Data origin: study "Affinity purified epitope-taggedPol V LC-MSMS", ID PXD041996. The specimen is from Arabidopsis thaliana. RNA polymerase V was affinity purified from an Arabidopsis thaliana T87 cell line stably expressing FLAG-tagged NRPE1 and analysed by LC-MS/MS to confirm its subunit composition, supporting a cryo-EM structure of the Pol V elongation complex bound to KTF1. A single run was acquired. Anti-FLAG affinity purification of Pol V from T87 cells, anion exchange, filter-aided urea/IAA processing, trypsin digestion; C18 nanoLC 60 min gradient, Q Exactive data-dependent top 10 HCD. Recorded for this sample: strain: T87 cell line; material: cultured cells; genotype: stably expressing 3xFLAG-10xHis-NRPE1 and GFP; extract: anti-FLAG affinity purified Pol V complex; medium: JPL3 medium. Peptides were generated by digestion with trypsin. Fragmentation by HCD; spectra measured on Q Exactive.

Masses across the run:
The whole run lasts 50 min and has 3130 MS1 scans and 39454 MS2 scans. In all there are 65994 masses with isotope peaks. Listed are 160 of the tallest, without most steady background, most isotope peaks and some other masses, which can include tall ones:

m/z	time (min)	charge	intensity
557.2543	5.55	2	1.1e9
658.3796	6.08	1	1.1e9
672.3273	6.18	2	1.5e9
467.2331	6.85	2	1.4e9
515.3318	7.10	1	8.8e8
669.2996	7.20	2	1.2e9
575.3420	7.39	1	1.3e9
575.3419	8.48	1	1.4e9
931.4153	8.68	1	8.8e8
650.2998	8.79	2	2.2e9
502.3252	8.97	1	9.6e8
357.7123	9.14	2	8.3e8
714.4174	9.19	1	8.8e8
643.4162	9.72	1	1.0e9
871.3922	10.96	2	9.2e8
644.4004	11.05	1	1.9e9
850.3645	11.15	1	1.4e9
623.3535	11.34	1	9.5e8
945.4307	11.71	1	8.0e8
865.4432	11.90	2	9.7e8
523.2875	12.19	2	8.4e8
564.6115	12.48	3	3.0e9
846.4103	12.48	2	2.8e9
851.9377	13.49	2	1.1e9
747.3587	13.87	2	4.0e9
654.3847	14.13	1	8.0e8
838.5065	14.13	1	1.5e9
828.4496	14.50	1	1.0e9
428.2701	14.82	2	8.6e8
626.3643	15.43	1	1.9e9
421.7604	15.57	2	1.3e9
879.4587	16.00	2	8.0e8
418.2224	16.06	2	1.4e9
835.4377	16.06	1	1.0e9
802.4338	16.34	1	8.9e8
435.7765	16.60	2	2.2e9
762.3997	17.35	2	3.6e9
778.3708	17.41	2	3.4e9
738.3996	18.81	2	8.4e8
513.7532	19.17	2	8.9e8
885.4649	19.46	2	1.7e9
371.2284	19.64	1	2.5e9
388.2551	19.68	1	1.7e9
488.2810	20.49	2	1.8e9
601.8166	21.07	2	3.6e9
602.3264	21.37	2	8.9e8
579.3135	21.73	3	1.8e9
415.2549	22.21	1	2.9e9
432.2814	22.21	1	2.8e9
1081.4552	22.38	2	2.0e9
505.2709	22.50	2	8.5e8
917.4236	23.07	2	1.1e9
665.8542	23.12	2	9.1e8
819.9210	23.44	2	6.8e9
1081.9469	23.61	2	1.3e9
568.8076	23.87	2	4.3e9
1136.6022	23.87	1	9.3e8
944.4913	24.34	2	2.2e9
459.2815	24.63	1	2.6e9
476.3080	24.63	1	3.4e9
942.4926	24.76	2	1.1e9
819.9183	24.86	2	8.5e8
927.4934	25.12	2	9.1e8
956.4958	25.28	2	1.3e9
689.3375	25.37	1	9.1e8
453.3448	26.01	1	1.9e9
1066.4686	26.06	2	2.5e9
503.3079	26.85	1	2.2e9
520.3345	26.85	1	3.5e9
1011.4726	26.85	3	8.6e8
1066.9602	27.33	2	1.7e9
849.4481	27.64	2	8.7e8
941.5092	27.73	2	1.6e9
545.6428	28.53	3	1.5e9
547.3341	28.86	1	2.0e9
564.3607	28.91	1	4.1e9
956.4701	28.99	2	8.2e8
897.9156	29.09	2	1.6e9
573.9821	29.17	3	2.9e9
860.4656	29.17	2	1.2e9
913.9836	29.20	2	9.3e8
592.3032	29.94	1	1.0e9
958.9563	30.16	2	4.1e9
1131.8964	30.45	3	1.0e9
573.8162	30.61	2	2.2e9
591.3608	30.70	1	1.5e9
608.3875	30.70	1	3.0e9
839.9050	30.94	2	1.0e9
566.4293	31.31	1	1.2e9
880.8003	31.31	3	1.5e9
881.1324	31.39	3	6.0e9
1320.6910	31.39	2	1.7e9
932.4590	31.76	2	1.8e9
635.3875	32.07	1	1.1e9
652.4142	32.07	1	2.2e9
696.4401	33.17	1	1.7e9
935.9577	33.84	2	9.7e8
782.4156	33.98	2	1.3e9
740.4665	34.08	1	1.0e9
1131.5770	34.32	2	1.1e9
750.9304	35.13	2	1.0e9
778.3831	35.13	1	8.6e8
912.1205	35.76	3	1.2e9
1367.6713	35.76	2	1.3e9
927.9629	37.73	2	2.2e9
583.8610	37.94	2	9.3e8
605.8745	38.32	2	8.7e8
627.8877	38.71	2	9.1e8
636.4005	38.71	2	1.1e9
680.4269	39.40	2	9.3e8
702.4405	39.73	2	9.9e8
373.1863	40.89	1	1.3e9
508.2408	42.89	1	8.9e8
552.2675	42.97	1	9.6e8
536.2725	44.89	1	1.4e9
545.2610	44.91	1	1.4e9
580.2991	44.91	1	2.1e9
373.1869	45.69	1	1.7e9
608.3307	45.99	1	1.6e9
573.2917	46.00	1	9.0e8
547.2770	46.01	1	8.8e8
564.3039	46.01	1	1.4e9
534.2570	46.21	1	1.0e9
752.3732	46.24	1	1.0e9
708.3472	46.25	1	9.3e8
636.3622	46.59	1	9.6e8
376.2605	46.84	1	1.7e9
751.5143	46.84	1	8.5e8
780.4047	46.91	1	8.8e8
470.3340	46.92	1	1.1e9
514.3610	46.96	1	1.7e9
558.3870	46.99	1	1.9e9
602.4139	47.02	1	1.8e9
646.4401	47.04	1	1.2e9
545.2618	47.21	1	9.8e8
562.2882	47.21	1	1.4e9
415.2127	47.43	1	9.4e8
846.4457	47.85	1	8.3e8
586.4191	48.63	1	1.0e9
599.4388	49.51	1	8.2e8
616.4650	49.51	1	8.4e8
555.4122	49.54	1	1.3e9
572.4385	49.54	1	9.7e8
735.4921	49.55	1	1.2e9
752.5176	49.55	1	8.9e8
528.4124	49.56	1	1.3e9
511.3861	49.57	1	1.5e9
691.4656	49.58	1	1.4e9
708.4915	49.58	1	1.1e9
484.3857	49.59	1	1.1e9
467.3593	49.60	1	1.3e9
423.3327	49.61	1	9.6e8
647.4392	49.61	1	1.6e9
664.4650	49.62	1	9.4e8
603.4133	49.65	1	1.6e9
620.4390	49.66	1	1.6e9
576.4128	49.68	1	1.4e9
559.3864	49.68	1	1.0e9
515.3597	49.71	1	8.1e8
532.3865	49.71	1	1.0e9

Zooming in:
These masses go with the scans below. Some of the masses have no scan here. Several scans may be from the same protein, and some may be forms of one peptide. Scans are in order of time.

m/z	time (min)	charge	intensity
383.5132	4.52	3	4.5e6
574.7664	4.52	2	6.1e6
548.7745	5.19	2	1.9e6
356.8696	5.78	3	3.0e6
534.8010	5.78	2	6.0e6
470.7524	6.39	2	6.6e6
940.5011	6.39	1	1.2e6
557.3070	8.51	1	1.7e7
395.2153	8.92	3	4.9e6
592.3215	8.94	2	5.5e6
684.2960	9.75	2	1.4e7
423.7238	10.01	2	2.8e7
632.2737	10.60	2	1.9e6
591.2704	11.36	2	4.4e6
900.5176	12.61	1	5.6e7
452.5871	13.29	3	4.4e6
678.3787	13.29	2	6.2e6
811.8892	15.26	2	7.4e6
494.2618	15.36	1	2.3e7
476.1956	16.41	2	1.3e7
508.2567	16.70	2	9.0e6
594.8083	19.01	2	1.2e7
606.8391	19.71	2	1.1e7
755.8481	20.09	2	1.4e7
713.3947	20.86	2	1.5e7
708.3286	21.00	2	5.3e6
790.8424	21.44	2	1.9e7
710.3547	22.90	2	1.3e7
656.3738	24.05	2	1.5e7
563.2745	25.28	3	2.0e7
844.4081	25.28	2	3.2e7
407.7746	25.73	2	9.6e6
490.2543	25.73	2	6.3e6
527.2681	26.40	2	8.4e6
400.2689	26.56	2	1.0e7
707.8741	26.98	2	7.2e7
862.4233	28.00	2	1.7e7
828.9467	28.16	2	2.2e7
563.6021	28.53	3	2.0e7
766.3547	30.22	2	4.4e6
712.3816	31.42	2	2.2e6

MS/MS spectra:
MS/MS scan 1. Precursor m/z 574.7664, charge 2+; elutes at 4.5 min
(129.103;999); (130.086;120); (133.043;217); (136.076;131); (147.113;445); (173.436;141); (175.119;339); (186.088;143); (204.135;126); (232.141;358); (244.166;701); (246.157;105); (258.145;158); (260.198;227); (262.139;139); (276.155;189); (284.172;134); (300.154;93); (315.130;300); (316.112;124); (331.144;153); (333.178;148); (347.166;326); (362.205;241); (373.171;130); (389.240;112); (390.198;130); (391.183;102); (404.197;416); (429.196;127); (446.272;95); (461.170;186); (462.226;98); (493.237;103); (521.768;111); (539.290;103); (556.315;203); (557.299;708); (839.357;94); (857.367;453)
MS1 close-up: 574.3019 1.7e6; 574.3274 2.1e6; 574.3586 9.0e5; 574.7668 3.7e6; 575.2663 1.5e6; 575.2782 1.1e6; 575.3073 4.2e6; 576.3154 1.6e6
Sequence: YKAEDEEHK
Reliability: very high, 98%
Protein: Heat shock 70 kDa protein 4 (HSP70-4, Q9LHA8)
Marked peaks: {"129.103": "y1-H2O", "130.086": "y1-NH3", "136.076": "Y immonium", "147.113": "y1", "284.172": "y2", "493.237": "y8++", "839.357": "y7-H2O", "857.367": "y7"}

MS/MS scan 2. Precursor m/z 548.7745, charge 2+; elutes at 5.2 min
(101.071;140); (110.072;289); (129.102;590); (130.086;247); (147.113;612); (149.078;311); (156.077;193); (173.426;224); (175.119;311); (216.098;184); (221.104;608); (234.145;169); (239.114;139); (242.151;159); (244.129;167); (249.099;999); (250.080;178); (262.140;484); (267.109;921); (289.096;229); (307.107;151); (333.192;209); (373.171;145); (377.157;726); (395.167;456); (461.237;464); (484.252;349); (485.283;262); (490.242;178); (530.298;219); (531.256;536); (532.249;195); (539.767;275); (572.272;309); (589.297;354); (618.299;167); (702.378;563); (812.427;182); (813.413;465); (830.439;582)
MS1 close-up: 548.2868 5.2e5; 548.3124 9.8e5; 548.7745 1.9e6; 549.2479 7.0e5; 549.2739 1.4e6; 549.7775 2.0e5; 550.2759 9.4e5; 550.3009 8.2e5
Sequence: EHQIQAQDK
Reliability: very high, 99%
Protein: Small RNA degrading nuclease 3 (SDN3, Q8RXK2)
Marked peaks: {"101.071": "Q immonium", "110.072": "H immonium", "129.102": "y1-H2O", "130.086": "y1-NH3", "147.113": "y1", "239.114": "a2", "242.151": "internal QI", "244.129": "y2-H2O", "249.099": "b2-H2O", "262.140": "y2", "267.109": "b2", "373.171": "y3-NH3", "377.157": "b3-H2O", "395.167": "b3", "461.237": "y4", "484.252": "y8++", "490.242": "b4-H2O", "539.767": "p-H2O++", "572.272": "y5-NH3", "589.297": "y5", "618.299": "b5-H2O", "702.378": "y6", "812.427": "y7-H2O", "813.413": "y7-NH3", "830.439": "y7"}

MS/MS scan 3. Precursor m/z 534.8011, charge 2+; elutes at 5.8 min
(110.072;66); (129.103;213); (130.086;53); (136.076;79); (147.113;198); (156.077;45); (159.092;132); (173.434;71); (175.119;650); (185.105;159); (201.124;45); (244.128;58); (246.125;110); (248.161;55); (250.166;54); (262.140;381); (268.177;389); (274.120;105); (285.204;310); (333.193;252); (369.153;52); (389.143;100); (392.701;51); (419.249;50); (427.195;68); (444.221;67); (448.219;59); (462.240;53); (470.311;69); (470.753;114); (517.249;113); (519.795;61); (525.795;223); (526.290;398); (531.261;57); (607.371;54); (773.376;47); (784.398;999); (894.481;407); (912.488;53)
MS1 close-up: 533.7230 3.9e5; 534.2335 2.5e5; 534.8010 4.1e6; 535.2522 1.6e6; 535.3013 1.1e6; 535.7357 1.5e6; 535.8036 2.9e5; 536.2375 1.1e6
Sequence: KRPGVSPGDR
Reliability: very high, 99%
Protein: Probable rRNA-processing protein EBP2 homolog (EBP2, Q9LUJ5)
Marked peaks: {"175.119": "y1", "244.128": "internal GVS", "268.177": "b2-NH3", "285.204": "b2", "392.701": "y8++", "427.195": "y4-NH3", "444.221": "y4", "462.240": "y9-NH3++", "470.753": "y9++", "525.795": "p-H2O++", "526.290": "p-NH3++", "607.371": "b6-H2O", "784.398": "y8", "894.481": "b9"}

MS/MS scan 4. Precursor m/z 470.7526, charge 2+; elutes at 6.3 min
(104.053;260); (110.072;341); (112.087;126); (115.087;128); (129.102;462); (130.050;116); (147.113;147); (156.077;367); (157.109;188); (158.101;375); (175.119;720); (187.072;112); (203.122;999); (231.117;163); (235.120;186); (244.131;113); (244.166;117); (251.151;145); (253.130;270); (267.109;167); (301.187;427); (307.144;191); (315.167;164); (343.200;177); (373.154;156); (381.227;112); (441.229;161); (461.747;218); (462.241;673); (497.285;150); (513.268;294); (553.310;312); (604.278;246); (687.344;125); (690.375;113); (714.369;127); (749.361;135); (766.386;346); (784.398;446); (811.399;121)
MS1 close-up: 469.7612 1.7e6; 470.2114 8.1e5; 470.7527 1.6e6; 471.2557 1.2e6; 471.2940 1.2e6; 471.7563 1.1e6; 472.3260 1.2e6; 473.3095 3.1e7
Against scan 3, this peptide measures about 128.10 Da lighter. Shared peaks include scan 3's y1 and y8. Shifted by that mass: scan 3's b9 to 766.386 (b8 here).
Sequence: RPGVSPGDR
Reliability: very high, 99%
Protein: Probable rRNA-processing protein EBP2 homolog (EBP2, Q9LUJ5)
Marked peaks: {"112.087": "R-NH3 immonium", "157.109": "y1-H2O", "175.119": "y1", "244.131": "internal GVS", "461.747": "p-H2O++", "462.241": "p-NH3++", "497.285": "b5", "687.344": "y7", "749.361": "b8-NH3", "766.386": "b8", "784.398": "y8"}

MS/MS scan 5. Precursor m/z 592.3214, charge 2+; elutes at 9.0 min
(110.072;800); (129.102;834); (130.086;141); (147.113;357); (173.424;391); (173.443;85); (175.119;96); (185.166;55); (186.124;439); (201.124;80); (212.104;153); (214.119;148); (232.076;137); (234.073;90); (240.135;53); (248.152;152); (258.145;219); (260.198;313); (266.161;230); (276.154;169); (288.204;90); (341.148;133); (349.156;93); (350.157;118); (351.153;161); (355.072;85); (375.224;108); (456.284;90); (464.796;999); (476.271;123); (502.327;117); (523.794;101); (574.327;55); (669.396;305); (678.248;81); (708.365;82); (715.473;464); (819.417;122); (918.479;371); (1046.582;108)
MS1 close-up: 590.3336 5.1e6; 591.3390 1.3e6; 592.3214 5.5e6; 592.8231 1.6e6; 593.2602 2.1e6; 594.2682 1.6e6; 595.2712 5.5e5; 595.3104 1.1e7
Sequence: HKVDIDTVEK
Reliability: very high, 99%
Protein: T-complex protein 1 subunit epsilon (CCT5, O04450)
Marked peaks: {"110.072": "H immonium", "129.102": "y1-H2O", "130.086": "y1-NH3", "147.113": "y1", "248.152": "b2-H2O", "258.145": "y2-H2O", "266.161": "b2", "276.154": "y2", "375.224": "y3", "456.284": "internal KVDI", "476.271": "y4", "523.794": "y9++", "708.365": "b6", "819.417": "y7", "918.479": "y8", "1046.582": "y9"}

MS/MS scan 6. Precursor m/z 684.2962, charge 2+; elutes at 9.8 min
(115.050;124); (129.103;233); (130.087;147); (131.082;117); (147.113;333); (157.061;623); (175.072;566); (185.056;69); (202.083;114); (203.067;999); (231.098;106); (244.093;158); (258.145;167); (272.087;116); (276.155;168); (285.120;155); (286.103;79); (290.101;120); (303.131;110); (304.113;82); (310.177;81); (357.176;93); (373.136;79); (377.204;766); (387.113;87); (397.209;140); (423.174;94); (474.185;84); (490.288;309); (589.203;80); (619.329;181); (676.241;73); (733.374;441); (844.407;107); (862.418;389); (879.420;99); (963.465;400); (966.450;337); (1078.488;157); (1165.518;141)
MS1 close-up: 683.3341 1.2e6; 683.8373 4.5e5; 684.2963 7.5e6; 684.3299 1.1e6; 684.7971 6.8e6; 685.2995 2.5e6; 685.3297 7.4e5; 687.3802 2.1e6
Sequence: SDSDTENEITEK
Reliability: very high, 99%
Protein: Probable rRNA-processing protein EBP2 homolog (EBP2, Q9LUJ5)
Marked peaks: {"129.103": "y1-H2O", "130.087": "y1-NH3", "147.113": "y1", "175.072": "a2", "185.056": "b2-H2O", "203.067": "b2", "231.098": "internal TE", "244.093": "internal EN", "258.145": "y2-H2O", "272.087": "b3-H2O", "276.155": "y2", "286.103": "internal SDT-H2O", "290.101": "b3", "304.113": "internal SDT", "357.176": "internal NEI", "373.136": "internal ENE", "377.204": "y3", "387.113": "b4-H2O", "474.185": "internal TENE", "490.288": "y4", "619.329": "y5", "733.374": "y6", "844.407": "y7-H2O", "862.418": "y7", "963.465": "y8", "1078.488": "y9", "1165.518": "y10"}

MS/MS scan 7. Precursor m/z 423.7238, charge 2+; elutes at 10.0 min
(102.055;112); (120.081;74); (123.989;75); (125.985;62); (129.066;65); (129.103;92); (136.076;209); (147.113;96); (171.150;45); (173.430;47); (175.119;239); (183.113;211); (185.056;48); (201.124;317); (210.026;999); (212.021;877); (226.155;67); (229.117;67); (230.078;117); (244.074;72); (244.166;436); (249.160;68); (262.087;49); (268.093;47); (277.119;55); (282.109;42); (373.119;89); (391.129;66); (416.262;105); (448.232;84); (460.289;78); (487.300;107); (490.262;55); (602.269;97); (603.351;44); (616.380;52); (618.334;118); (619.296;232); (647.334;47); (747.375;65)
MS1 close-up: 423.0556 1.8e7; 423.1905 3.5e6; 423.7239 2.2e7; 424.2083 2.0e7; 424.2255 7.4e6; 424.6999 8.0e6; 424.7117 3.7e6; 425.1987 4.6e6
Sequence: VEC(+57.02)TIPK
Reliability: high, 95%
Protein: Glutamate dehydrogenase 1 (GDH1, Q43314) (or a close relative)
Marked peaks: {"102.055": "E immonium", "129.103": "y1-H2O", "147.113": "y1", "201.124": "a2", "226.155": "y2-H2O", "229.117": "b2", "244.166": "y2", "618.334": "y5", "747.375": "y6"}

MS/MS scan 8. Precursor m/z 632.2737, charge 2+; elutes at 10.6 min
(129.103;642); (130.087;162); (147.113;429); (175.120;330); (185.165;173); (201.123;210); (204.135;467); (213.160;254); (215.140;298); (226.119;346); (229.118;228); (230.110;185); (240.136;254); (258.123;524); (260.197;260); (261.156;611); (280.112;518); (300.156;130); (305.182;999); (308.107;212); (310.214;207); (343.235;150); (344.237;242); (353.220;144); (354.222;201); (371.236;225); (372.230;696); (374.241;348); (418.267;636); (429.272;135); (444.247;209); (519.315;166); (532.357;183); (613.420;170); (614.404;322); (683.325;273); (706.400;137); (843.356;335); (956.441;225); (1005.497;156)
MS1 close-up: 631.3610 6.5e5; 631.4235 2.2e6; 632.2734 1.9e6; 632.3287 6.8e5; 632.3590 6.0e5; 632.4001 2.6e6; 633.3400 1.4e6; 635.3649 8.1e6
Sequence: C(+57.02)FLC(+57.02)GQEGHR
Reliability: moderate, 75%
Alternative assignments: something unlisted, very low, 25%
Protein: 5'-3' exoribonuclease 2 (XRN2, Q9FQ02), if the peptide is right
Marked peaks: {"175.120": "y1", "280.112": "a2", "308.107": "b2", "683.325": "y6", "843.356": "y7", "956.441": "y8"}

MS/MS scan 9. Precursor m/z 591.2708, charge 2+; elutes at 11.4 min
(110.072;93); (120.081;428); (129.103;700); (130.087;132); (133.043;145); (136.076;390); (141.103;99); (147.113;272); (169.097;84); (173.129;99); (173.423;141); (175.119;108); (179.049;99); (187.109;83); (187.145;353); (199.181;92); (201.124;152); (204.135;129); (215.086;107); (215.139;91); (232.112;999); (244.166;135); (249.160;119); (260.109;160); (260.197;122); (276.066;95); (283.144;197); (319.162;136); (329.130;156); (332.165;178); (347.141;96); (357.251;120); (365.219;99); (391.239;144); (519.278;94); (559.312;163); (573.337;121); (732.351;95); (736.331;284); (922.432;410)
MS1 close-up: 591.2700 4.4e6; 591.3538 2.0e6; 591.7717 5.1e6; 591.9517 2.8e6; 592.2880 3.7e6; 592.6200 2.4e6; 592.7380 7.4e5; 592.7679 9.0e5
Sequence: C(+57.02)VSVGC(+57.02)TVDGK
Reliability: very high, 99%
Protein: Large ribosomal subunit protein uL11z (RPL12A, P50883) (or a close relative)
Marked peaks: {"129.103": "y1-H2O", "130.087": "y1-NH3", "133.043": "a1", "147.113": "y1", "173.129": "internal TV-CO", "187.109": "y2-NH3", "201.124": "internal TV", "204.135": "y2", "232.112": "a2", "260.109": "b2", "319.162": "y3", "329.130": "b3-H2O", "347.141": "b3", "519.278": "y5", "736.331": "y7", "922.432": "y9"}

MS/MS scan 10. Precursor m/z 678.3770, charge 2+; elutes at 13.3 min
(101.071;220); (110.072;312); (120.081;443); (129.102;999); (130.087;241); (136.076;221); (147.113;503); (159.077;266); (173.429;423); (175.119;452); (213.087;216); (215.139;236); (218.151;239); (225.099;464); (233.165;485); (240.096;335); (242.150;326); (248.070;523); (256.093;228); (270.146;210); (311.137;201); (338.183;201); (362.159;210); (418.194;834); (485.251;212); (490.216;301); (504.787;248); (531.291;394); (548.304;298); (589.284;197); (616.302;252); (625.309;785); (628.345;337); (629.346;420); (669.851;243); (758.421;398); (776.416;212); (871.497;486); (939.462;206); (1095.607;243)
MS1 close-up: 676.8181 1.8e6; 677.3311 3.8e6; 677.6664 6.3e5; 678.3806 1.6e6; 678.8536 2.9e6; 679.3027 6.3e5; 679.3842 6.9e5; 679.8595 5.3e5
Sequence: FISHIQVNQAAK
Reliability: very high, 99%
Protein: Large ribosomal subunit protein uL22z (RPL17A, Q93VI3) (or a close relative)
Marked peaks: {"101.071": "Q immonium", "110.072": "H immonium", "120.081": "F immonium", "129.102": "y1-H2O", "130.087": "y1-NH3", "147.113": "y1", "218.151": "y2", "233.165": "a2", "338.183": "internal ISH", "485.251": "b4", "504.787": "y9++", "531.291": "y5", "548.304": "y10++", "758.421": "y7", "871.497": "y8", "1095.607": "y10"}

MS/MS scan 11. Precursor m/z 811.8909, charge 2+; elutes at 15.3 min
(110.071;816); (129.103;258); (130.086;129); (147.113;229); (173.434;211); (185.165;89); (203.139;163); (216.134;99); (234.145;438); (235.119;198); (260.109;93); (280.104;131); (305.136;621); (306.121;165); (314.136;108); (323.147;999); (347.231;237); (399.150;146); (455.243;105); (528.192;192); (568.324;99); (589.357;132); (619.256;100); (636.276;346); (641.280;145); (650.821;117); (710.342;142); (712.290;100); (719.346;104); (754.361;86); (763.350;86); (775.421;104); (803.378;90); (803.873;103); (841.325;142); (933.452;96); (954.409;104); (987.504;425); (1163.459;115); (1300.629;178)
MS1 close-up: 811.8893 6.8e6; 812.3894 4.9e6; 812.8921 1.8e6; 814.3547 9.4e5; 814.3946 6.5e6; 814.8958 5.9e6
Sequence: ANHPTDPDADEILSK
Reliability: very high, 99%
Protein: Glutamate dehydrogenase 1 (GDH1, Q43314) (or a close relative)
Marked peaks: {"110.071": "H immonium", "129.103": "y1-H2O", "130.086": "y1-NH3", "147.113": "y1", "216.134": "y2-H2O", "234.145": "y2", "235.119": "internal HP", "305.136": "b3-H2O", "306.121": "b3-NH3", "314.136": "internal PTD", "323.147": "b3", "347.231": "y3", "399.150": "internal DPDA", "528.192": "internal PDADE", "589.357": "y5", "636.276": "b6", "641.280": "internal PDADEI", "650.821": "y12++", "710.342": "y13-H2O++", "719.346": "y13++", "775.421": "y7", "803.378": "p-NH3++", "803.873": "p-NH3++ isotope", "987.504": "y9", "1163.459": "b11", "1300.629": "y12"}

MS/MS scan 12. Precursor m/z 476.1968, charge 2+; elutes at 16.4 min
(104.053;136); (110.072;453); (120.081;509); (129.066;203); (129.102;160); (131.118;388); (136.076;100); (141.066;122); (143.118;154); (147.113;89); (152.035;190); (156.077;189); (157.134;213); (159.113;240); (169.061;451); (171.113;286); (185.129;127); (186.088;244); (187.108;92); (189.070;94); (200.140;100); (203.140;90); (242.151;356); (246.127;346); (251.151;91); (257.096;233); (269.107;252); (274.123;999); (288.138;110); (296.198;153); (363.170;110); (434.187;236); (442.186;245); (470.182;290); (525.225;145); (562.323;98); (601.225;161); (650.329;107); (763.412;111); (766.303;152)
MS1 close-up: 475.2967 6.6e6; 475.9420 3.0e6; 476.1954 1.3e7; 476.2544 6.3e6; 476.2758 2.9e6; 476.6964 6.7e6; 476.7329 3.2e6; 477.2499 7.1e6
Sequence: GQGGSMHMF
Reliability: very low, 25%
Alternative assignments: something unlisted, moderate, 75%
Protein: Pyruvate dehydrogenase E1 component subunit alpha-3, chloroplastic (PDH-E1 ALPHA, O24457), if the peptide is right
Marked peaks: {"104.053": "M immonium", "110.072": "H immonium", "120.081": "F immonium", "169.061": "b2-NH3", "186.088": "b2", "434.187": "y3", "766.303": "y7"}

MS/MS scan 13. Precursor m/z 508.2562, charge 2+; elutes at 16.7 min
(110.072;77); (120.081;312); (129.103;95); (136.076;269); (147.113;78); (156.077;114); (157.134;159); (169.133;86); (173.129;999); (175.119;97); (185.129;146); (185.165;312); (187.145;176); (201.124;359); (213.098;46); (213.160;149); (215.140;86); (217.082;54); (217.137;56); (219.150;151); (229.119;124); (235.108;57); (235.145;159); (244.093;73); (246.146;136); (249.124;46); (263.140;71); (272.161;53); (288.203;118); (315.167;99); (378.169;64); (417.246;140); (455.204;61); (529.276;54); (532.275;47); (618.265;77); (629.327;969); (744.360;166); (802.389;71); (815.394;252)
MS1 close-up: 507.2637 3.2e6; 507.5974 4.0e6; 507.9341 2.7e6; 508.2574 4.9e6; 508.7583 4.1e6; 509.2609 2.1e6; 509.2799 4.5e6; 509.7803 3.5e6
Sequence: SLADPDELR
Reliability: very high, 99%
Protein: Pyruvate dehydrogenase E1 component subunit alpha-3, chloroplastic (PDH-E1 ALPHA, O24457)
Marked peaks: {"157.134": "internal LA-CO", "173.129": "a2", "175.119": "y1", "185.129": "internal LA", "201.124": "b2", "272.161": "b3", "288.203": "y2", "315.167": "y5++", "417.246": "y3", "532.275": "y4", "629.327": "y5", "744.360": "y6", "815.394": "y7"}

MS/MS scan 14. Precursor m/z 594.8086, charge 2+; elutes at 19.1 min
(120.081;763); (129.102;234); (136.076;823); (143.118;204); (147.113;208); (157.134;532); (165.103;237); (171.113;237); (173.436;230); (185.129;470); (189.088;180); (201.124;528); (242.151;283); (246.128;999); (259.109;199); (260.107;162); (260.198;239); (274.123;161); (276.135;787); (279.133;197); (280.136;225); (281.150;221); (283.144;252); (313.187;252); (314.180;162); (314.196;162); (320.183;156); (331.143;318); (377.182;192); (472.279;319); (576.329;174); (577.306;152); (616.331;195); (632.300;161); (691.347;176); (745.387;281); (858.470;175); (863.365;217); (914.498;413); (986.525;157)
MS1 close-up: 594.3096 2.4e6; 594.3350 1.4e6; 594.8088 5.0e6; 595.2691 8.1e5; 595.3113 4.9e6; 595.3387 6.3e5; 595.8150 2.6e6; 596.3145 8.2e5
Sequence: MAGALLEQAER
Reliability: high, 85%
Alternative assignments: something unlisted, very low, 15%
Protein: T-complex protein 1 subunit epsilon (CCT5, O04450)
Marked peaks: {"260.107": "b3", "331.143": "b4", "632.300": "y5", "745.387": "y6", "858.470": "y7", "986.525": "y9"}

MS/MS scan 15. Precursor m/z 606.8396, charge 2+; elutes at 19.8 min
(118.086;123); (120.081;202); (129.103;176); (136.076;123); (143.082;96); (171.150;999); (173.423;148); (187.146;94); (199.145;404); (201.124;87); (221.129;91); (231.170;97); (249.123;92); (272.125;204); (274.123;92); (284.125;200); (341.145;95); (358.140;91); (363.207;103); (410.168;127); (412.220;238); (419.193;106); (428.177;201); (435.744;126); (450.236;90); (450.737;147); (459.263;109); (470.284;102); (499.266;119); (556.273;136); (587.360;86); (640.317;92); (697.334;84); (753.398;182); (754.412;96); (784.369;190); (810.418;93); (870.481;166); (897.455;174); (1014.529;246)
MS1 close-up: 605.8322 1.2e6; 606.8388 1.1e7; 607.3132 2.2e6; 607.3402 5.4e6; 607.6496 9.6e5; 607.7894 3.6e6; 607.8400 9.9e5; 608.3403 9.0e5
Sequence: VVSGPGEKPMIV
Reliability: very high, 99%
Protein: Heat shock 70 kDa protein 4 (HSP70-4, Q9LHA8) (or a close relative)
Marked peaks: {"118.086": "y1", "171.150": "a2", "199.145": "b2", "231.170": "y2", "284.125": "internal PGE", "341.145": "internal GPGE", "412.220": "internal PGEK", "435.744": "y8++", "459.263": "y4", "470.284": "internal KPMI", "587.360": "y5", "640.317": "internal PGEKPM", "754.412": "b8", "870.481": "y8", "1014.529": "y10"}

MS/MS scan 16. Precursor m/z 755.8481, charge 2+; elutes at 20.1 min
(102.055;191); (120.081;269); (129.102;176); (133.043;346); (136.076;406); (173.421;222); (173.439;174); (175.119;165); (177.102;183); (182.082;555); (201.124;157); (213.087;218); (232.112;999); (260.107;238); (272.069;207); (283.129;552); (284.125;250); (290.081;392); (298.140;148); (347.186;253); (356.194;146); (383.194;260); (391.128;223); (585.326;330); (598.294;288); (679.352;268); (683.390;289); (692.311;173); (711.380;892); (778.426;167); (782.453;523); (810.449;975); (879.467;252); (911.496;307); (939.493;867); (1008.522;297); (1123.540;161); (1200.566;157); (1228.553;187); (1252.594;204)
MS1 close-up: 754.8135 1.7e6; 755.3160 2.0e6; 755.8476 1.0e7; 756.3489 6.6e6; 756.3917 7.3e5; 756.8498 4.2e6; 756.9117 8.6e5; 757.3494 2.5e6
Sequence: RGEGPTLVEC(+57.02)ETY
Reliability: very high, 99%
Protein: Pyruvate dehydrogenase E1 component subunit alpha-3, chloroplastic (PDH-E1 ALPHA, O24457)
Marked peaks: {"102.055": "E immonium", "133.043": "C(cam) immonium", "136.076": "Y immonium", "182.082": "y1", "283.129": "y2", "284.125": "internal EGP", "347.186": "b7-H2O++", "356.194": "b7++", "391.128": "internal C(+57.02)ET", "598.294": "b6", "683.390": "a7", "711.380": "b7", "782.453": "a8", "810.449": "b8", "911.496": "a9", "939.493": "b9"}

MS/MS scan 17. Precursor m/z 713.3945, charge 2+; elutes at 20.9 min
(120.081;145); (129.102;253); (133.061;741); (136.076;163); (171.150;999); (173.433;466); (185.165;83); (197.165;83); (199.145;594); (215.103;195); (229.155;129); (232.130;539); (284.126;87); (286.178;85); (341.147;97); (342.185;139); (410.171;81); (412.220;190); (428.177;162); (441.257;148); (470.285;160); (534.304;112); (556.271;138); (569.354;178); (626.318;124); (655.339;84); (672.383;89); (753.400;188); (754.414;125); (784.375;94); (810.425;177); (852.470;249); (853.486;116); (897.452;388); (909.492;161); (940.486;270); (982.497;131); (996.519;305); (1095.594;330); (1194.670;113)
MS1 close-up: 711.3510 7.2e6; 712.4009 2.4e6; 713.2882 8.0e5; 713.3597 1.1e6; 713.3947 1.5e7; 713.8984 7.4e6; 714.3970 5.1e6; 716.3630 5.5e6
Compared with scan 15, this peptide measures about 213.11 Da heavier. The peaks in common include scan 15's b2 and b8. Moved by the same mass: that scan's y4 to 672.383 (y6 here).
Sequence: VVSGPGEKPMIVVN
Reliability: very high, 99%
Protein: Heat shock 70 kDa protein 4 (HSP70-4, Q9LHA8)
Marked peaks: {"133.061": "y1", "171.150": "a2", "199.145": "b2", "215.103": "y2-NH3", "232.130": "y2", "284.126": "internal PGE", "286.178": "b3", "341.147": "internal GPGE", "342.185": "internal PMI", "412.220": "internal PGEK", "441.257": "internal PMIV", "470.285": "internal KPMI", "626.318": "b7", "672.383": "y6", "754.414": "b8", "982.497": "b10", "1095.594": "b11", "1194.670": "b12"}

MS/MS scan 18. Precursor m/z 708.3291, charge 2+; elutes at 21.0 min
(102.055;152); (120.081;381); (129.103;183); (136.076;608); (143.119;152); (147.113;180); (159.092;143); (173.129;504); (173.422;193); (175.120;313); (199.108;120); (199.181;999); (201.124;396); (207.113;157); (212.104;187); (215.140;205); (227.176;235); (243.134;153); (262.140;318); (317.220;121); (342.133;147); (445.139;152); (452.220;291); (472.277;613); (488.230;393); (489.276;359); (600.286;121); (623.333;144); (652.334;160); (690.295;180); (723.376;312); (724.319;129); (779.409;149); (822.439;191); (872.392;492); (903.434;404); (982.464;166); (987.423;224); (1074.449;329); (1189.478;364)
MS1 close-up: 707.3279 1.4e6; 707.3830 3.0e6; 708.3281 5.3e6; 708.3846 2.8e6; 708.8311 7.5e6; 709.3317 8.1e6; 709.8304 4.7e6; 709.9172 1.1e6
Sequence: IIDSN(+0.98)GNTYFDR
Reliability: very high, 99%
Protein: Berberine bridge enzyme-like 11 (At1g30730, Q9SA88)
Marked peaks: {"120.081": "F immonium", "136.076": "Y immonium", "175.120": "y1", "199.181": "a2", "227.176": "b2", "600.286": "y4", "872.392": "y7", "987.423": "y8", "1074.449": "y9", "1189.478": "y10"}

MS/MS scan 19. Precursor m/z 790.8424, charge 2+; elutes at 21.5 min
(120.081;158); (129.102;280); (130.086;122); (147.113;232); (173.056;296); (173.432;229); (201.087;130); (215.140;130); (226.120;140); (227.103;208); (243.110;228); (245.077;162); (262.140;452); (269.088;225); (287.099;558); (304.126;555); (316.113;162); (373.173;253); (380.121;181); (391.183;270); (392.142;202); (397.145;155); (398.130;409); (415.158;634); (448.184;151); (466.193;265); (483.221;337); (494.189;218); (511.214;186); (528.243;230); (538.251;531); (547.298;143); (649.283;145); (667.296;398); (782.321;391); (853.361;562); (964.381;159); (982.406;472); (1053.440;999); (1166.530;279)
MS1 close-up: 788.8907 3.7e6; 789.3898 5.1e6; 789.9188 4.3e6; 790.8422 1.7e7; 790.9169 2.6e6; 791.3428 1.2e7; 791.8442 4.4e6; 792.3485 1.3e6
Sequence: DGNQLAEADEFEDK
Reliability: very high, 99%
Protein: Heat shock 70 kDa protein 4 (HSP70-4, Q9LHA8)
Marked peaks: {"120.081": "F immonium", "129.102": "y1-H2O", "130.086": "y1-NH3", "147.113": "y1", "173.056": "b2", "201.087": "internal AE", "243.110": "internal NQ", "245.077": "internal DE", "262.140": "y2", "269.088": "b3-H2O", "287.099": "b3", "316.113": "internal EAD", "373.173": "y3-H2O", "391.183": "y3", "397.145": "b4-H2O", "398.130": "b4-NH3", "415.158": "b4", "511.214": "b5-NH3", "528.243": "b5", "538.251": "y4", "649.283": "y5-H2O", "667.296": "y5", "782.321": "y6", "853.361": "y7", "982.406": "y8", "1053.440": "y9", "1166.530": "y10"}

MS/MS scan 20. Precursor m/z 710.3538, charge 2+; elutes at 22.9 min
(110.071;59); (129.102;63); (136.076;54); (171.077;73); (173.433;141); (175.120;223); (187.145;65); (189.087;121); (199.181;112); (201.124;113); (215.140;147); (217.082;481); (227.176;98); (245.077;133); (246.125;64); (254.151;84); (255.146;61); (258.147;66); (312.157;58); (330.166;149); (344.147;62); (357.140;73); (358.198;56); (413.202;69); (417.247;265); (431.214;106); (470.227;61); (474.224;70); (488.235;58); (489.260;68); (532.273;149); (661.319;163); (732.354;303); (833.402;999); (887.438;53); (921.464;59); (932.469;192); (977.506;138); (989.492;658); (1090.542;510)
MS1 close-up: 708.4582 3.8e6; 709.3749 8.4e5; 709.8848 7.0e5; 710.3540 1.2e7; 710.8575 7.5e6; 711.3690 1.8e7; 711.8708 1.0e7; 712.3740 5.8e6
Sequence: TDITGVTAEDLER
Reliability: very high, 99%
Protein: Small RNA degrading nuclease 3 (SDN3, Q8RXK2)
Marked peaks: {"175.120": "y1", "187.145": "internal IT-CO", "189.087": "a2", "201.124": "internal VT", "215.140": "internal IT", "217.082": "b2", "245.077": "internal ED", "258.147": "internal TGV", "312.157": "b3-H2O", "330.166": "b3", "413.202": "b4-H2O", "417.247": "y3", "431.214": "b4", "470.227": "b5-H2O", "488.235": "b5", "532.273": "y4", "661.319": "y5", "732.354": "y6", "833.402": "y7", "932.469": "y8", "989.492": "y9", "1090.542": "y10"}

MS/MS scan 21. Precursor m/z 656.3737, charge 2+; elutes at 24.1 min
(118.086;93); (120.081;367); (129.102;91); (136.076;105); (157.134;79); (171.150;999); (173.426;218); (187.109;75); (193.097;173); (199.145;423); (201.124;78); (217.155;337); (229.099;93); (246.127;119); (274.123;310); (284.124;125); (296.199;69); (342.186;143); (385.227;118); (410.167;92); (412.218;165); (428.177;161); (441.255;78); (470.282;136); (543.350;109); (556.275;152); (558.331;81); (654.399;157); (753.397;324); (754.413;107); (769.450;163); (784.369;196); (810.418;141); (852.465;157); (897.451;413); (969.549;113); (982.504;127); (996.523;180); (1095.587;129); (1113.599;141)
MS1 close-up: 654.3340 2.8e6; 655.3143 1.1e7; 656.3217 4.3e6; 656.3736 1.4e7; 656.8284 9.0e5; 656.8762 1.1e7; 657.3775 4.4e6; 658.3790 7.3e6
Relative to scan 15, this peptide measures about 99.07 Da heavier. Shared peaks include scan 15's b2, b8 and y1. Shifted by that mass: scan 15's y4 to 558.331 (y5 here), y8 to 969.549 (y9 here), y10 to 1113.599 (y11 here).
Sequence: VVSGPGEKPMIVV
Reliability: very high, 99%
Protein: Heat shock 70 kDa protein 4 (HSP70-4, Q9LHA8) (or a close relative)
Marked peaks: {"118.086": "y1", "171.150": "a2", "199.145": "b2", "217.155": "y2", "284.124": "internal PGE", "342.186": "internal PMI", "412.218": "internal PGEK", "441.255": "internal PMIV", "470.282": "internal KPMI", "558.331": "y5", "754.413": "b8", "969.549": "y9", "982.504": "b10", "1095.587": "b11", "1113.599": "y11"}

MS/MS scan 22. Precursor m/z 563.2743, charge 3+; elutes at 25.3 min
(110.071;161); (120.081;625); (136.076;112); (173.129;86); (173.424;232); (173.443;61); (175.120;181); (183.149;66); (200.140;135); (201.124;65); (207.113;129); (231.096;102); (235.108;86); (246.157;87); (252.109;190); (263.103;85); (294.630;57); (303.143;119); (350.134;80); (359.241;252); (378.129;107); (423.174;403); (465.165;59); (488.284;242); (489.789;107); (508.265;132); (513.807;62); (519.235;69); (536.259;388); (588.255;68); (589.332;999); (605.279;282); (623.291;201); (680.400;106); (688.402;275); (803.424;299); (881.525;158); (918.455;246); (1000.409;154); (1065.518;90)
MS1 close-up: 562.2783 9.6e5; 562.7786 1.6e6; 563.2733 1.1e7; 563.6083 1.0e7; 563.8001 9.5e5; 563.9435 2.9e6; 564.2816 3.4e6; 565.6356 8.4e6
Sequence: HNGNISFDDVTEIAR
Reliability: very high, 99%
Protein: Large ribosomal subunit protein uL11z (RPL12A, P50883) (or a close relative)
Marked peaks: {"110.071": "H immonium", "120.081": "F immonium", "173.129": "internal IS-CO", "175.120": "y1", "201.124": "internal IS", "207.113": "internal SF-CO", "231.096": "internal TE", "235.108": "internal SF", "246.157": "y2", "252.109": "b2", "263.103": "internal FD", "303.143": "b6-H2O++", "350.134": "internal SFD", "359.241": "y3", "378.129": "internal FDD", "423.174": "b4", "465.165": "internal SFDD", "488.284": "y4", "508.265": "a5", "519.235": "b5-NH3", "536.259": "b5", "589.332": "y5", "605.279": "b6-H2O", "623.291": "b6", "688.402": "y6", "803.424": "y7", "918.455": "y8", "1000.409": "b9", "1065.518": "y9"}

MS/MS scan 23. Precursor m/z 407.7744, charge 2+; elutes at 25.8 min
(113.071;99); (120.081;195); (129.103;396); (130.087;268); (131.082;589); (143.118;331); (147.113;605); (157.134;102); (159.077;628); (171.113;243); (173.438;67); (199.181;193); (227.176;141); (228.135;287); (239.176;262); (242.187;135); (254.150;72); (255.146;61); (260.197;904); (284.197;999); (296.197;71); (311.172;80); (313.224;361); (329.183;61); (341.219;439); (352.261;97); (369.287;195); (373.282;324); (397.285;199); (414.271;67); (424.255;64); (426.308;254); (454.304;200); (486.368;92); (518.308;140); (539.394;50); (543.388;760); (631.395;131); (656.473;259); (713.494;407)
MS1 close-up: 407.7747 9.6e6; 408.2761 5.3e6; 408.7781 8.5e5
Sequence: TGLGLILK
Reliability: very high, 99%
Protein: Berberine bridge enzyme-like 11 (At1g30730, Q9SA88)
Marked peaks: {"129.103": "y1-H2O", "130.087": "y1-NH3", "131.082": "a2", "143.118": "internal GL-CO", "147.113": "y1", "159.077": "b2", "171.113": "internal GL", "199.181": "internal LI-CO", "227.176": "internal LI", "228.135": "internal GLG", "242.187": "y2-H2O", "254.150": "b3-H2O", "260.197": "y2", "284.197": "internal LGL", "311.172": "b4-H2O", "329.183": "b4", "341.219": "internal GLGL", "373.282": "y3", "424.255": "b5-H2O", "486.368": "y4", "543.388": "y5", "656.473": "y6", "713.494": "y7"}

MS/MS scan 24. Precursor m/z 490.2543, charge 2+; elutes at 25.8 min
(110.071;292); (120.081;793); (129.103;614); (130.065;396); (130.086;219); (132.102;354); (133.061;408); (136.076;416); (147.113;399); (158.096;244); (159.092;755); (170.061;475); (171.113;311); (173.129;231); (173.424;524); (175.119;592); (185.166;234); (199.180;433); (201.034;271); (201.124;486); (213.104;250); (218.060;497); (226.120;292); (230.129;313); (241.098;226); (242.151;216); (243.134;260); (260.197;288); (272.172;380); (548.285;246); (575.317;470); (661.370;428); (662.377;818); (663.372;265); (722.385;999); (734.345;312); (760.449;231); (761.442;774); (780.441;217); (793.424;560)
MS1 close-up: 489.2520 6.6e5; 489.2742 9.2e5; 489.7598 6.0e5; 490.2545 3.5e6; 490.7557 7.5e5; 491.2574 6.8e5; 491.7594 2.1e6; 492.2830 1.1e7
Sequence: WAFGTLER
Reliability: very high, 99%
Protein: NAD-dependent malic enzyme 2, mitochondrial (NAD-ME2, Q8L7K9)
Marked peaks: {"120.081": "F immonium", "159.092": "W immonium", "175.119": "y1", "230.129": "a2", "575.317": "y5", "722.385": "y6", "793.424": "y7"}

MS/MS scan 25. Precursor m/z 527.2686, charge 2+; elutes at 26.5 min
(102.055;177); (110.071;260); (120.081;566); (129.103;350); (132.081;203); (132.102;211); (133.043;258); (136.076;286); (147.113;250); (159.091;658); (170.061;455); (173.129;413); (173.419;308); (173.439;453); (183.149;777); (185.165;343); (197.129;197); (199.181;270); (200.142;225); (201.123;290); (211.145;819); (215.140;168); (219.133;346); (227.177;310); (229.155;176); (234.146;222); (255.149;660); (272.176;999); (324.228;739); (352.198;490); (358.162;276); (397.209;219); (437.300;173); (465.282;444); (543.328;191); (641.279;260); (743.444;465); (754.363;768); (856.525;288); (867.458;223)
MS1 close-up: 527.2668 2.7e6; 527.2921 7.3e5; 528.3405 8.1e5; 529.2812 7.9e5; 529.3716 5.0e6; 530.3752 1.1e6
Sequence: WILDEYSK
Reliability: high, 95%
Protein: Glutamate dehydrogenase 1 (GDH1, Q43314) (or a close relative)
Marked peaks: {"102.055": "E immonium", "129.103": "y1-H2O", "136.076": "Y immonium", "147.113": "y1", "159.091": "W immonium", "234.146": "y2", "272.176": "a2", "358.162": "internal LDE", "397.209": "y3", "641.279": "y5", "754.363": "y6"}

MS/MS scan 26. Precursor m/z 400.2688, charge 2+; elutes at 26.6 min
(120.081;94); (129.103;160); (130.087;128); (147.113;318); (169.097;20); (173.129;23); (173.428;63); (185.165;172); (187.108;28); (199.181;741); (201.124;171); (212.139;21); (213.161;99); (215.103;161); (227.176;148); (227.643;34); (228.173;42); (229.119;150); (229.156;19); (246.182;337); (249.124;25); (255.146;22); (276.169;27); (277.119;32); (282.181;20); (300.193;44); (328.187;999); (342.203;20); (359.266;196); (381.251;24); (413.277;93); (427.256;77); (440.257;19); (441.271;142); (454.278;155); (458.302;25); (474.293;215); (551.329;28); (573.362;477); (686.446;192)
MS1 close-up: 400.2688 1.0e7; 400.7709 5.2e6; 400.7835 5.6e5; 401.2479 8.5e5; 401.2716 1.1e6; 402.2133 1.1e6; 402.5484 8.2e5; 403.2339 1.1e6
Sequence: LLVDLVK
Reliability: very high, 98%
Protein: Small RNA degrading nuclease 3 (SDN3, Q8RXK2)
Marked peaks: {"129.103": "y1-H2O", "130.087": "y1-NH3", "147.113": "y1", "185.165": "internal LV-CO", "187.108": "internal VD-CO", "199.181": "a2", "201.124": "internal DL-CO", "213.161": "internal LV", "215.103": "internal VD", "227.176": "b2", "228.173": "y2-H2O", "229.119": "internal DL", "229.156": "y2-NH3", "246.182": "y2", "328.187": "internal LVD", "359.266": "y3", "413.277": "a4", "427.256": "internal VDLV", "441.271": "b4", "474.293": "y4", "573.362": "y5", "686.446": "y6"}

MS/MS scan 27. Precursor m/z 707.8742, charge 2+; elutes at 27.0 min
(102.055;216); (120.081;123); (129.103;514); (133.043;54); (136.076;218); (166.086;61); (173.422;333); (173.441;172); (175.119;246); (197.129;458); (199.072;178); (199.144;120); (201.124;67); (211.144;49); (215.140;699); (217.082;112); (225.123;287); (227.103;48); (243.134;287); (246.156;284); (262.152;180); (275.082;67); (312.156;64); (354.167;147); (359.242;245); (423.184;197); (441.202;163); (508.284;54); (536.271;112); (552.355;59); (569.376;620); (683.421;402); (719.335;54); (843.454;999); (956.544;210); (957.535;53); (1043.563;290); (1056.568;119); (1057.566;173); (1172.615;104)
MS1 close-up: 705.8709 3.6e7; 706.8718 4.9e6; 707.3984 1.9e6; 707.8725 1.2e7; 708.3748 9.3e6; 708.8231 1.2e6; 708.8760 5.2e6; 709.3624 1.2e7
Sequence: ELESLC(+57.02)NPIIAR
Reliability: very high, 99%
Protein: Heat shock 70 kDa protein 4 (HSP70-4, Q9LHA8)
Marked peaks: {"102.055": "a1", "133.043": "C(cam) immonium", "175.119": "y1", "199.072": "internal ES-H2O", "201.124": "internal SL", "211.144": "internal PI", "215.140": "a2", "217.082": "internal ES", "225.123": "b2-H2O", "243.134": "b2", "246.156": "y2", "275.082": "internal C(+57.02)N", "354.167": "b3-H2O", "359.242": "y3", "441.202": "b4-H2O", "552.355": "y5-NH3", "569.376": "y5", "683.421": "y6", "843.454": "y7", "956.544": "y8", "1043.563": "y9", "1172.615": "y10"}

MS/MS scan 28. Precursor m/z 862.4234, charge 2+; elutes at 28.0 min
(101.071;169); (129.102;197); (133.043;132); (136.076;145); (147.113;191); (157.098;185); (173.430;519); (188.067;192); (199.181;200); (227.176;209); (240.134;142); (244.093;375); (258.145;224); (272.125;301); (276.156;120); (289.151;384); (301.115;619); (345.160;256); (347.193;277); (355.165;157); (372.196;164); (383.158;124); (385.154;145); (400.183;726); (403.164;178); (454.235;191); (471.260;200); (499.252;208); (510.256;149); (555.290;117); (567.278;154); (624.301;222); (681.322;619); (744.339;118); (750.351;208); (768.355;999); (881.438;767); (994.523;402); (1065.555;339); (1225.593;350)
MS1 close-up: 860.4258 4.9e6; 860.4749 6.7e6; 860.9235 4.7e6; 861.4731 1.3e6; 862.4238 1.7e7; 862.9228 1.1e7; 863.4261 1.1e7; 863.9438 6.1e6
Sequence: VGDQVC(+57.02)ALLSGGGYAEK
Reliability: very high, 99%
Protein: Aspergillus nuclease S1 (AT9943_LOCUS16265, A0A7G2EZ87)
Marked peaks: {"101.071": "Q immonium", "129.102": "a2", "133.043": "C(cam) immonium", "136.076": "Y immonium", "147.113": "y1", "157.098": "b2", "199.181": "internal LL-CO", "227.176": "internal LL", "244.093": "internal DQ", "258.145": "y2-H2O", "272.125": "b3", "276.156": "y2", "301.115": "internal GDQ", "345.160": "internal C(+57.02)AL", "347.193": "y3", "383.158": "b4-NH3", "400.183": "b4", "471.260": "a5", "499.252": "b5", "510.256": "y4", "567.278": "y5", "624.301": "y6", "681.322": "y7", "750.351": "y8-H2O", "768.355": "y8", "881.438": "y9", "994.523": "y10", "1065.555": "y11", "1225.593": "y12"}

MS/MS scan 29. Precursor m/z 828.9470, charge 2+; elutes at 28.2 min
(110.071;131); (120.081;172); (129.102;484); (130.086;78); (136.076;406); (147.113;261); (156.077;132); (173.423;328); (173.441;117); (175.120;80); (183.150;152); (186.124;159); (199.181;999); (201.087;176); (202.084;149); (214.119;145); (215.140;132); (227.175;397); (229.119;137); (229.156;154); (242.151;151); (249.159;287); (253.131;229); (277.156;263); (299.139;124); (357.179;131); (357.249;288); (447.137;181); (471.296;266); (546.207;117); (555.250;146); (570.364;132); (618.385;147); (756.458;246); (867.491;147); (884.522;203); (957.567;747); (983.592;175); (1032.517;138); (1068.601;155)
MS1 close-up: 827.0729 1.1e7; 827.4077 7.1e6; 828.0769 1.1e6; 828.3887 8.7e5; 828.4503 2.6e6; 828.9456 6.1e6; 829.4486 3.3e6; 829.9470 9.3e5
Sequence: AENSGLQPIETLSAVK
Reliability: moderate, 80%
Alternative assignments: something unlisted, very low, 20%
Protein: T-complex protein 1 subunit epsilon (CCT5, O04450), if the peptide is right
Marked peaks: {"129.102": "y1-H2O", "130.086": "y1-NH3", "147.113": "y1", "201.087": "b2", "229.156": "y2-NH3", "555.250": "b6-NH3", "618.385": "y6", "957.567": "y9", "1068.601": "y10-NH3"}

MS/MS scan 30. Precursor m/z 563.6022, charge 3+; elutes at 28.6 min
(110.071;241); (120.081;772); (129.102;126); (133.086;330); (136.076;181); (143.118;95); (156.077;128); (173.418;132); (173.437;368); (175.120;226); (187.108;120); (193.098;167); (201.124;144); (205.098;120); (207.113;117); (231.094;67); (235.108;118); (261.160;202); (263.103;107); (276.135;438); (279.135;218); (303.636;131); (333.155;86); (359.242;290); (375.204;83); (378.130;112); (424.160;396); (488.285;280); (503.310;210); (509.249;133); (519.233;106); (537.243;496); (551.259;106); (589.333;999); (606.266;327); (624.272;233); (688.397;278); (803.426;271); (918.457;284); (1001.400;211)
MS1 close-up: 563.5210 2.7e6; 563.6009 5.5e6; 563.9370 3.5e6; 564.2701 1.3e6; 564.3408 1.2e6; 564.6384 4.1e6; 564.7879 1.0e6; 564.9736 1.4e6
Against scan 22, this peptide measures about 0.98 Da heavier. Shared peaks include scan 22's y1, y3, y4, y5, y6, y7 and y8. Shifted by that mass: that scan's b4 to 424.160, b5 to 537.243, b6 to 624.272, b9 to 1001.400.
Sequence: HN(+0.98)GNISFDDVTEIAR
Reliability: moderate, 80%
Alternative assignments: HNGN(+0.98)ISFDDVTEIAR, very low, 15%
Positional isomers that this scan does not fully resolve.
Protein: Large ribosomal subunit protein uL11z (RPL12A, P50883) (or a close relative)
Marked peaks for the leading candidate: {"110.071": "H immonium", "120.081": "F immonium", "175.120": "y1", "201.124": "internal IS", "207.113": "internal SF-CO", "235.108": "internal SF", "263.103": "internal FD", "303.636": "b6-H2O++", "359.242": "y3", "378.130": "internal FDD", "424.160": "b4", "488.285": "y4", "509.249": "a5", "519.233": "b5-H2O", "537.243": "b5", "589.333": "y5", "606.266": "b6-H2O", "624.272": "b6", "688.397": "y6", "803.426": "y7", "918.457": "y8", "1001.400": "b9"}

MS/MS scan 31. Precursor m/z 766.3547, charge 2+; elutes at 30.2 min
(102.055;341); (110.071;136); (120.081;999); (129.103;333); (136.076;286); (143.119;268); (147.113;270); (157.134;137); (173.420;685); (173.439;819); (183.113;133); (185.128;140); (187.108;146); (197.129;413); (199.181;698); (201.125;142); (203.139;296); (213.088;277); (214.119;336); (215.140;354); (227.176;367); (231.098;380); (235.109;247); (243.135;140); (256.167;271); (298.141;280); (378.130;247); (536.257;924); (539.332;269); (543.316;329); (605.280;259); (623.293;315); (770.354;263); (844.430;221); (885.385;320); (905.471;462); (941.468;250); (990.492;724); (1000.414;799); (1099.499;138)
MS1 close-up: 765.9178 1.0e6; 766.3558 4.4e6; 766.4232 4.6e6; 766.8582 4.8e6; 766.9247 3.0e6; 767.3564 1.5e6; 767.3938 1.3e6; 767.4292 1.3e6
Compared with scan 22, this peptide measures about 156.11 Da lighter. Recurring here: scan 22's b5, b6 and b9. Moved by the same mass: that scan's y3 to 203.139 (y2 here).
Sequence: HNGNISFDDVTEIA
Reliability: very high, 99%
Protein: Large ribosomal subunit protein uL11z (RPL12A, P50883) (or a close relative)
Marked peaks: {"102.055": "E immonium", "110.071": "H immonium", "120.081": "F immonium", "185.128": "y2-H2O", "203.139": "y2", "378.130": "internal FDD", "536.257": "b5", "605.280": "b6-H2O", "623.293": "b6", "770.354": "b7", "885.385": "b8", "1000.414": "b9"}

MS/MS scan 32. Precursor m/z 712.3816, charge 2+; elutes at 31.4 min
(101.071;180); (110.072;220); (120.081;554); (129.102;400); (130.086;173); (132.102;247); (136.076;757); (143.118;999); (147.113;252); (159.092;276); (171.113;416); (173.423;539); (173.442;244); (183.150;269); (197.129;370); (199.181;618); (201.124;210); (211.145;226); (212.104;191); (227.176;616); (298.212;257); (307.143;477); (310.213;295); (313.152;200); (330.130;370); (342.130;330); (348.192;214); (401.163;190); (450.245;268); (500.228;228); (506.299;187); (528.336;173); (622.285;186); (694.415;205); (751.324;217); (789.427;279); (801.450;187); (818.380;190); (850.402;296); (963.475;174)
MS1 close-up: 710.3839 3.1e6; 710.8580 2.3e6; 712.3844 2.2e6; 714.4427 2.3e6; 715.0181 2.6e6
Sequence: LLAYLVETEMNK
Reliability: very high, 99%
Protein: Pyrophosphate--fructose 6-phosphate 1-phosphotransferase subunit alpha 1 (PFP-ALPHA1, Q9SYP2) (or a close relative)
Marked peaks: {"129.102": "y1-H2O", "130.086": "y1-NH3", "136.076": "Y immonium", "147.113": "y1", "199.181": "a2", "227.176": "b2", "298.212": "b3", "348.192": "internal LAY", "622.285": "y5", "751.324": "y6", "850.402": "y7", "963.475": "y8"}

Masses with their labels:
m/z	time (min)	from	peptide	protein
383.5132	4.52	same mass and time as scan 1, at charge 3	YKAEDEEHK	HSP70-4
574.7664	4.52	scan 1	YKAEDEEHK	HSP70-4
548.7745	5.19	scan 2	EHQIQAQDK	SDN3
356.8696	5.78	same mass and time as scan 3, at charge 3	KRPGVSPGDR	EBP2
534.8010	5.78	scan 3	KRPGVSPGDR	EBP2
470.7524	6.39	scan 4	RPGVSPGDR	EBP2
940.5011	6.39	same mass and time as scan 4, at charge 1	RPGVSPGDR	EBP2
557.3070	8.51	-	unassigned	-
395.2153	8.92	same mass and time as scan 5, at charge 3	HKVDIDTVEK	CCT5
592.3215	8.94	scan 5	HKVDIDTVEK	CCT5
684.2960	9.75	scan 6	SDSDTENEITEK	EBP2
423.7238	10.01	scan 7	VEC(+57.02)TIPK	GDH1 (or a close relative)
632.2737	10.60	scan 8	C(+57.02)FLC(+57.02)GQEGHR (uncertain)	XRN2, if the peptide is right
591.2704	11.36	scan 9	C(+57.02)VSVGC(+57.02)TVDGK	RPL12A (or a close relative)
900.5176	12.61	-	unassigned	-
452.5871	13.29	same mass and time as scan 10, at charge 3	FISHIQVNQAAK	RPL17A (or a close relative)
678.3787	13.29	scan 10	FISHIQVNQAAK	RPL17A (or a close relative)
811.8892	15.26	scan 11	ANHPTDPDADEILSK	GDH1 (or a close relative)
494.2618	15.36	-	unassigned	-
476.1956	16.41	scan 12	GQGGSMHMF (only a guess)	PDH-E1 ALPHA, if the peptide is right
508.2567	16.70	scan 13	SLADPDELR	PDH-E1 ALPHA
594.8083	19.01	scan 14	MAGALLEQAER	CCT5
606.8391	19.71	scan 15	VVSGPGEKPMIV	HSP70-4 (or a close relative)
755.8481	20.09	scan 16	RGEGPTLVEC(+57.02)ETY	PDH-E1 ALPHA
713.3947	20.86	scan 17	VVSGPGEKPMIVVN	HSP70-4
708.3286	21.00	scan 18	IIDSN(+0.98)GNTYFDR	At1g30730
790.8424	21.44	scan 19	DGNQLAEADEFEDK	HSP70-4
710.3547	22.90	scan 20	TDITGVTAEDLER	SDN3
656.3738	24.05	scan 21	VVSGPGEKPMIVV	HSP70-4 (or a close relative)
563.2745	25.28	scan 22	HNGNISFDDVTEIAR	RPL12A (or a close relative)
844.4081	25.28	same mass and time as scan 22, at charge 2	HNGNISFDDVTEIAR	RPL12A (or a close relative)
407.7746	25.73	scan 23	TGLGLILK	At1g30730
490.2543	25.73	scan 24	WAFGTLER	NAD-ME2
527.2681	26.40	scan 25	WILDEYSK	GDH1 (or a close relative)
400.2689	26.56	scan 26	LLVDLVK	SDN3
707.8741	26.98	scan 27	ELESLC(+57.02)NPIIAR	HSP70-4
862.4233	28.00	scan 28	VGDQVC(+57.02)ALLSGGGYAEK	Aspergillus nuclease S1 (A0A7G2EZ87)
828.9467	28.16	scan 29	AENSGLQPIETLSAVK (uncertain)	CCT5, if the peptide is right
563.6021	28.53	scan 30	HN(+0.98)GNISFDDVTEIAR (site uncertain)	RPL12A (or a close relative)
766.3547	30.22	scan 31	HNGNISFDDVTEIA	RPL12A (or a close relative)
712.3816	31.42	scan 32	LLAYLVETEMNK	PFP-ALPHA1 (or a close relative)

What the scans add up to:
- Scans 1, 15, 17, 19, 21 and 27: 6 peptides of Heat shock 70 kDa protein 4 (HSP70-4, Q9LHA8). These scans cover residues 97-110, 531-539, 588-601 and 604-615 of its 650 residues. 2 of the peptides could also come from a close relative.
- Scans 2, 20 and 26: 3 peptides of Small RNA degrading nuclease 3 (SDN3, Q8RXK2). These scans cover residues 12-18, 191-203 and 756-764 of its 782 residues.
- Scans 3, 4 and 6: 3 peptides of Probable rRNA-processing protein EBP2 homolog (EBP2, Q9LUJ5). These scans cover residues 30-41 and 224-233 of its 293 residues.
- Scans 5 and 14: 2 peptides of T-complex protein 1 subunit epsilon (CCT5, O04450). These scans cover residues 108-118 and 260-269 of its 535 residues. Scan 29 may belong here too.
- Scans 7, 11 and 25: 3 peptides of Glutamate dehydrogenase 1 (GDH1, Q43314). These scans cover residues 37-43, 152-159 and 311-325 of its 411 residues. Each could also come from a close relative.
- Scans 9, 22, 30 and 31: 3 peptides of Large ribosomal subunit protein uL11z (RPL12A, P50883). These scans cover residues 101-115 and 137-147 of its 166 residues. Each could also come from a close relative.
- Scans 13 and 16: 2 peptides of Pyruvate dehydrogenase E1 component subunit alpha-3, chloroplastic (PDH-E1 ALPHA, O24457). These scans cover residues 308-320 and 326-334 of its 428 residues. Scan 12 may belong here too.
- Scans 18 and 23: 2 peptides of Berberine bridge enzyme-like 11 (At1g30730, Q9SA88). These scans cover residues 204-215 and 383-390 of its 526 residues.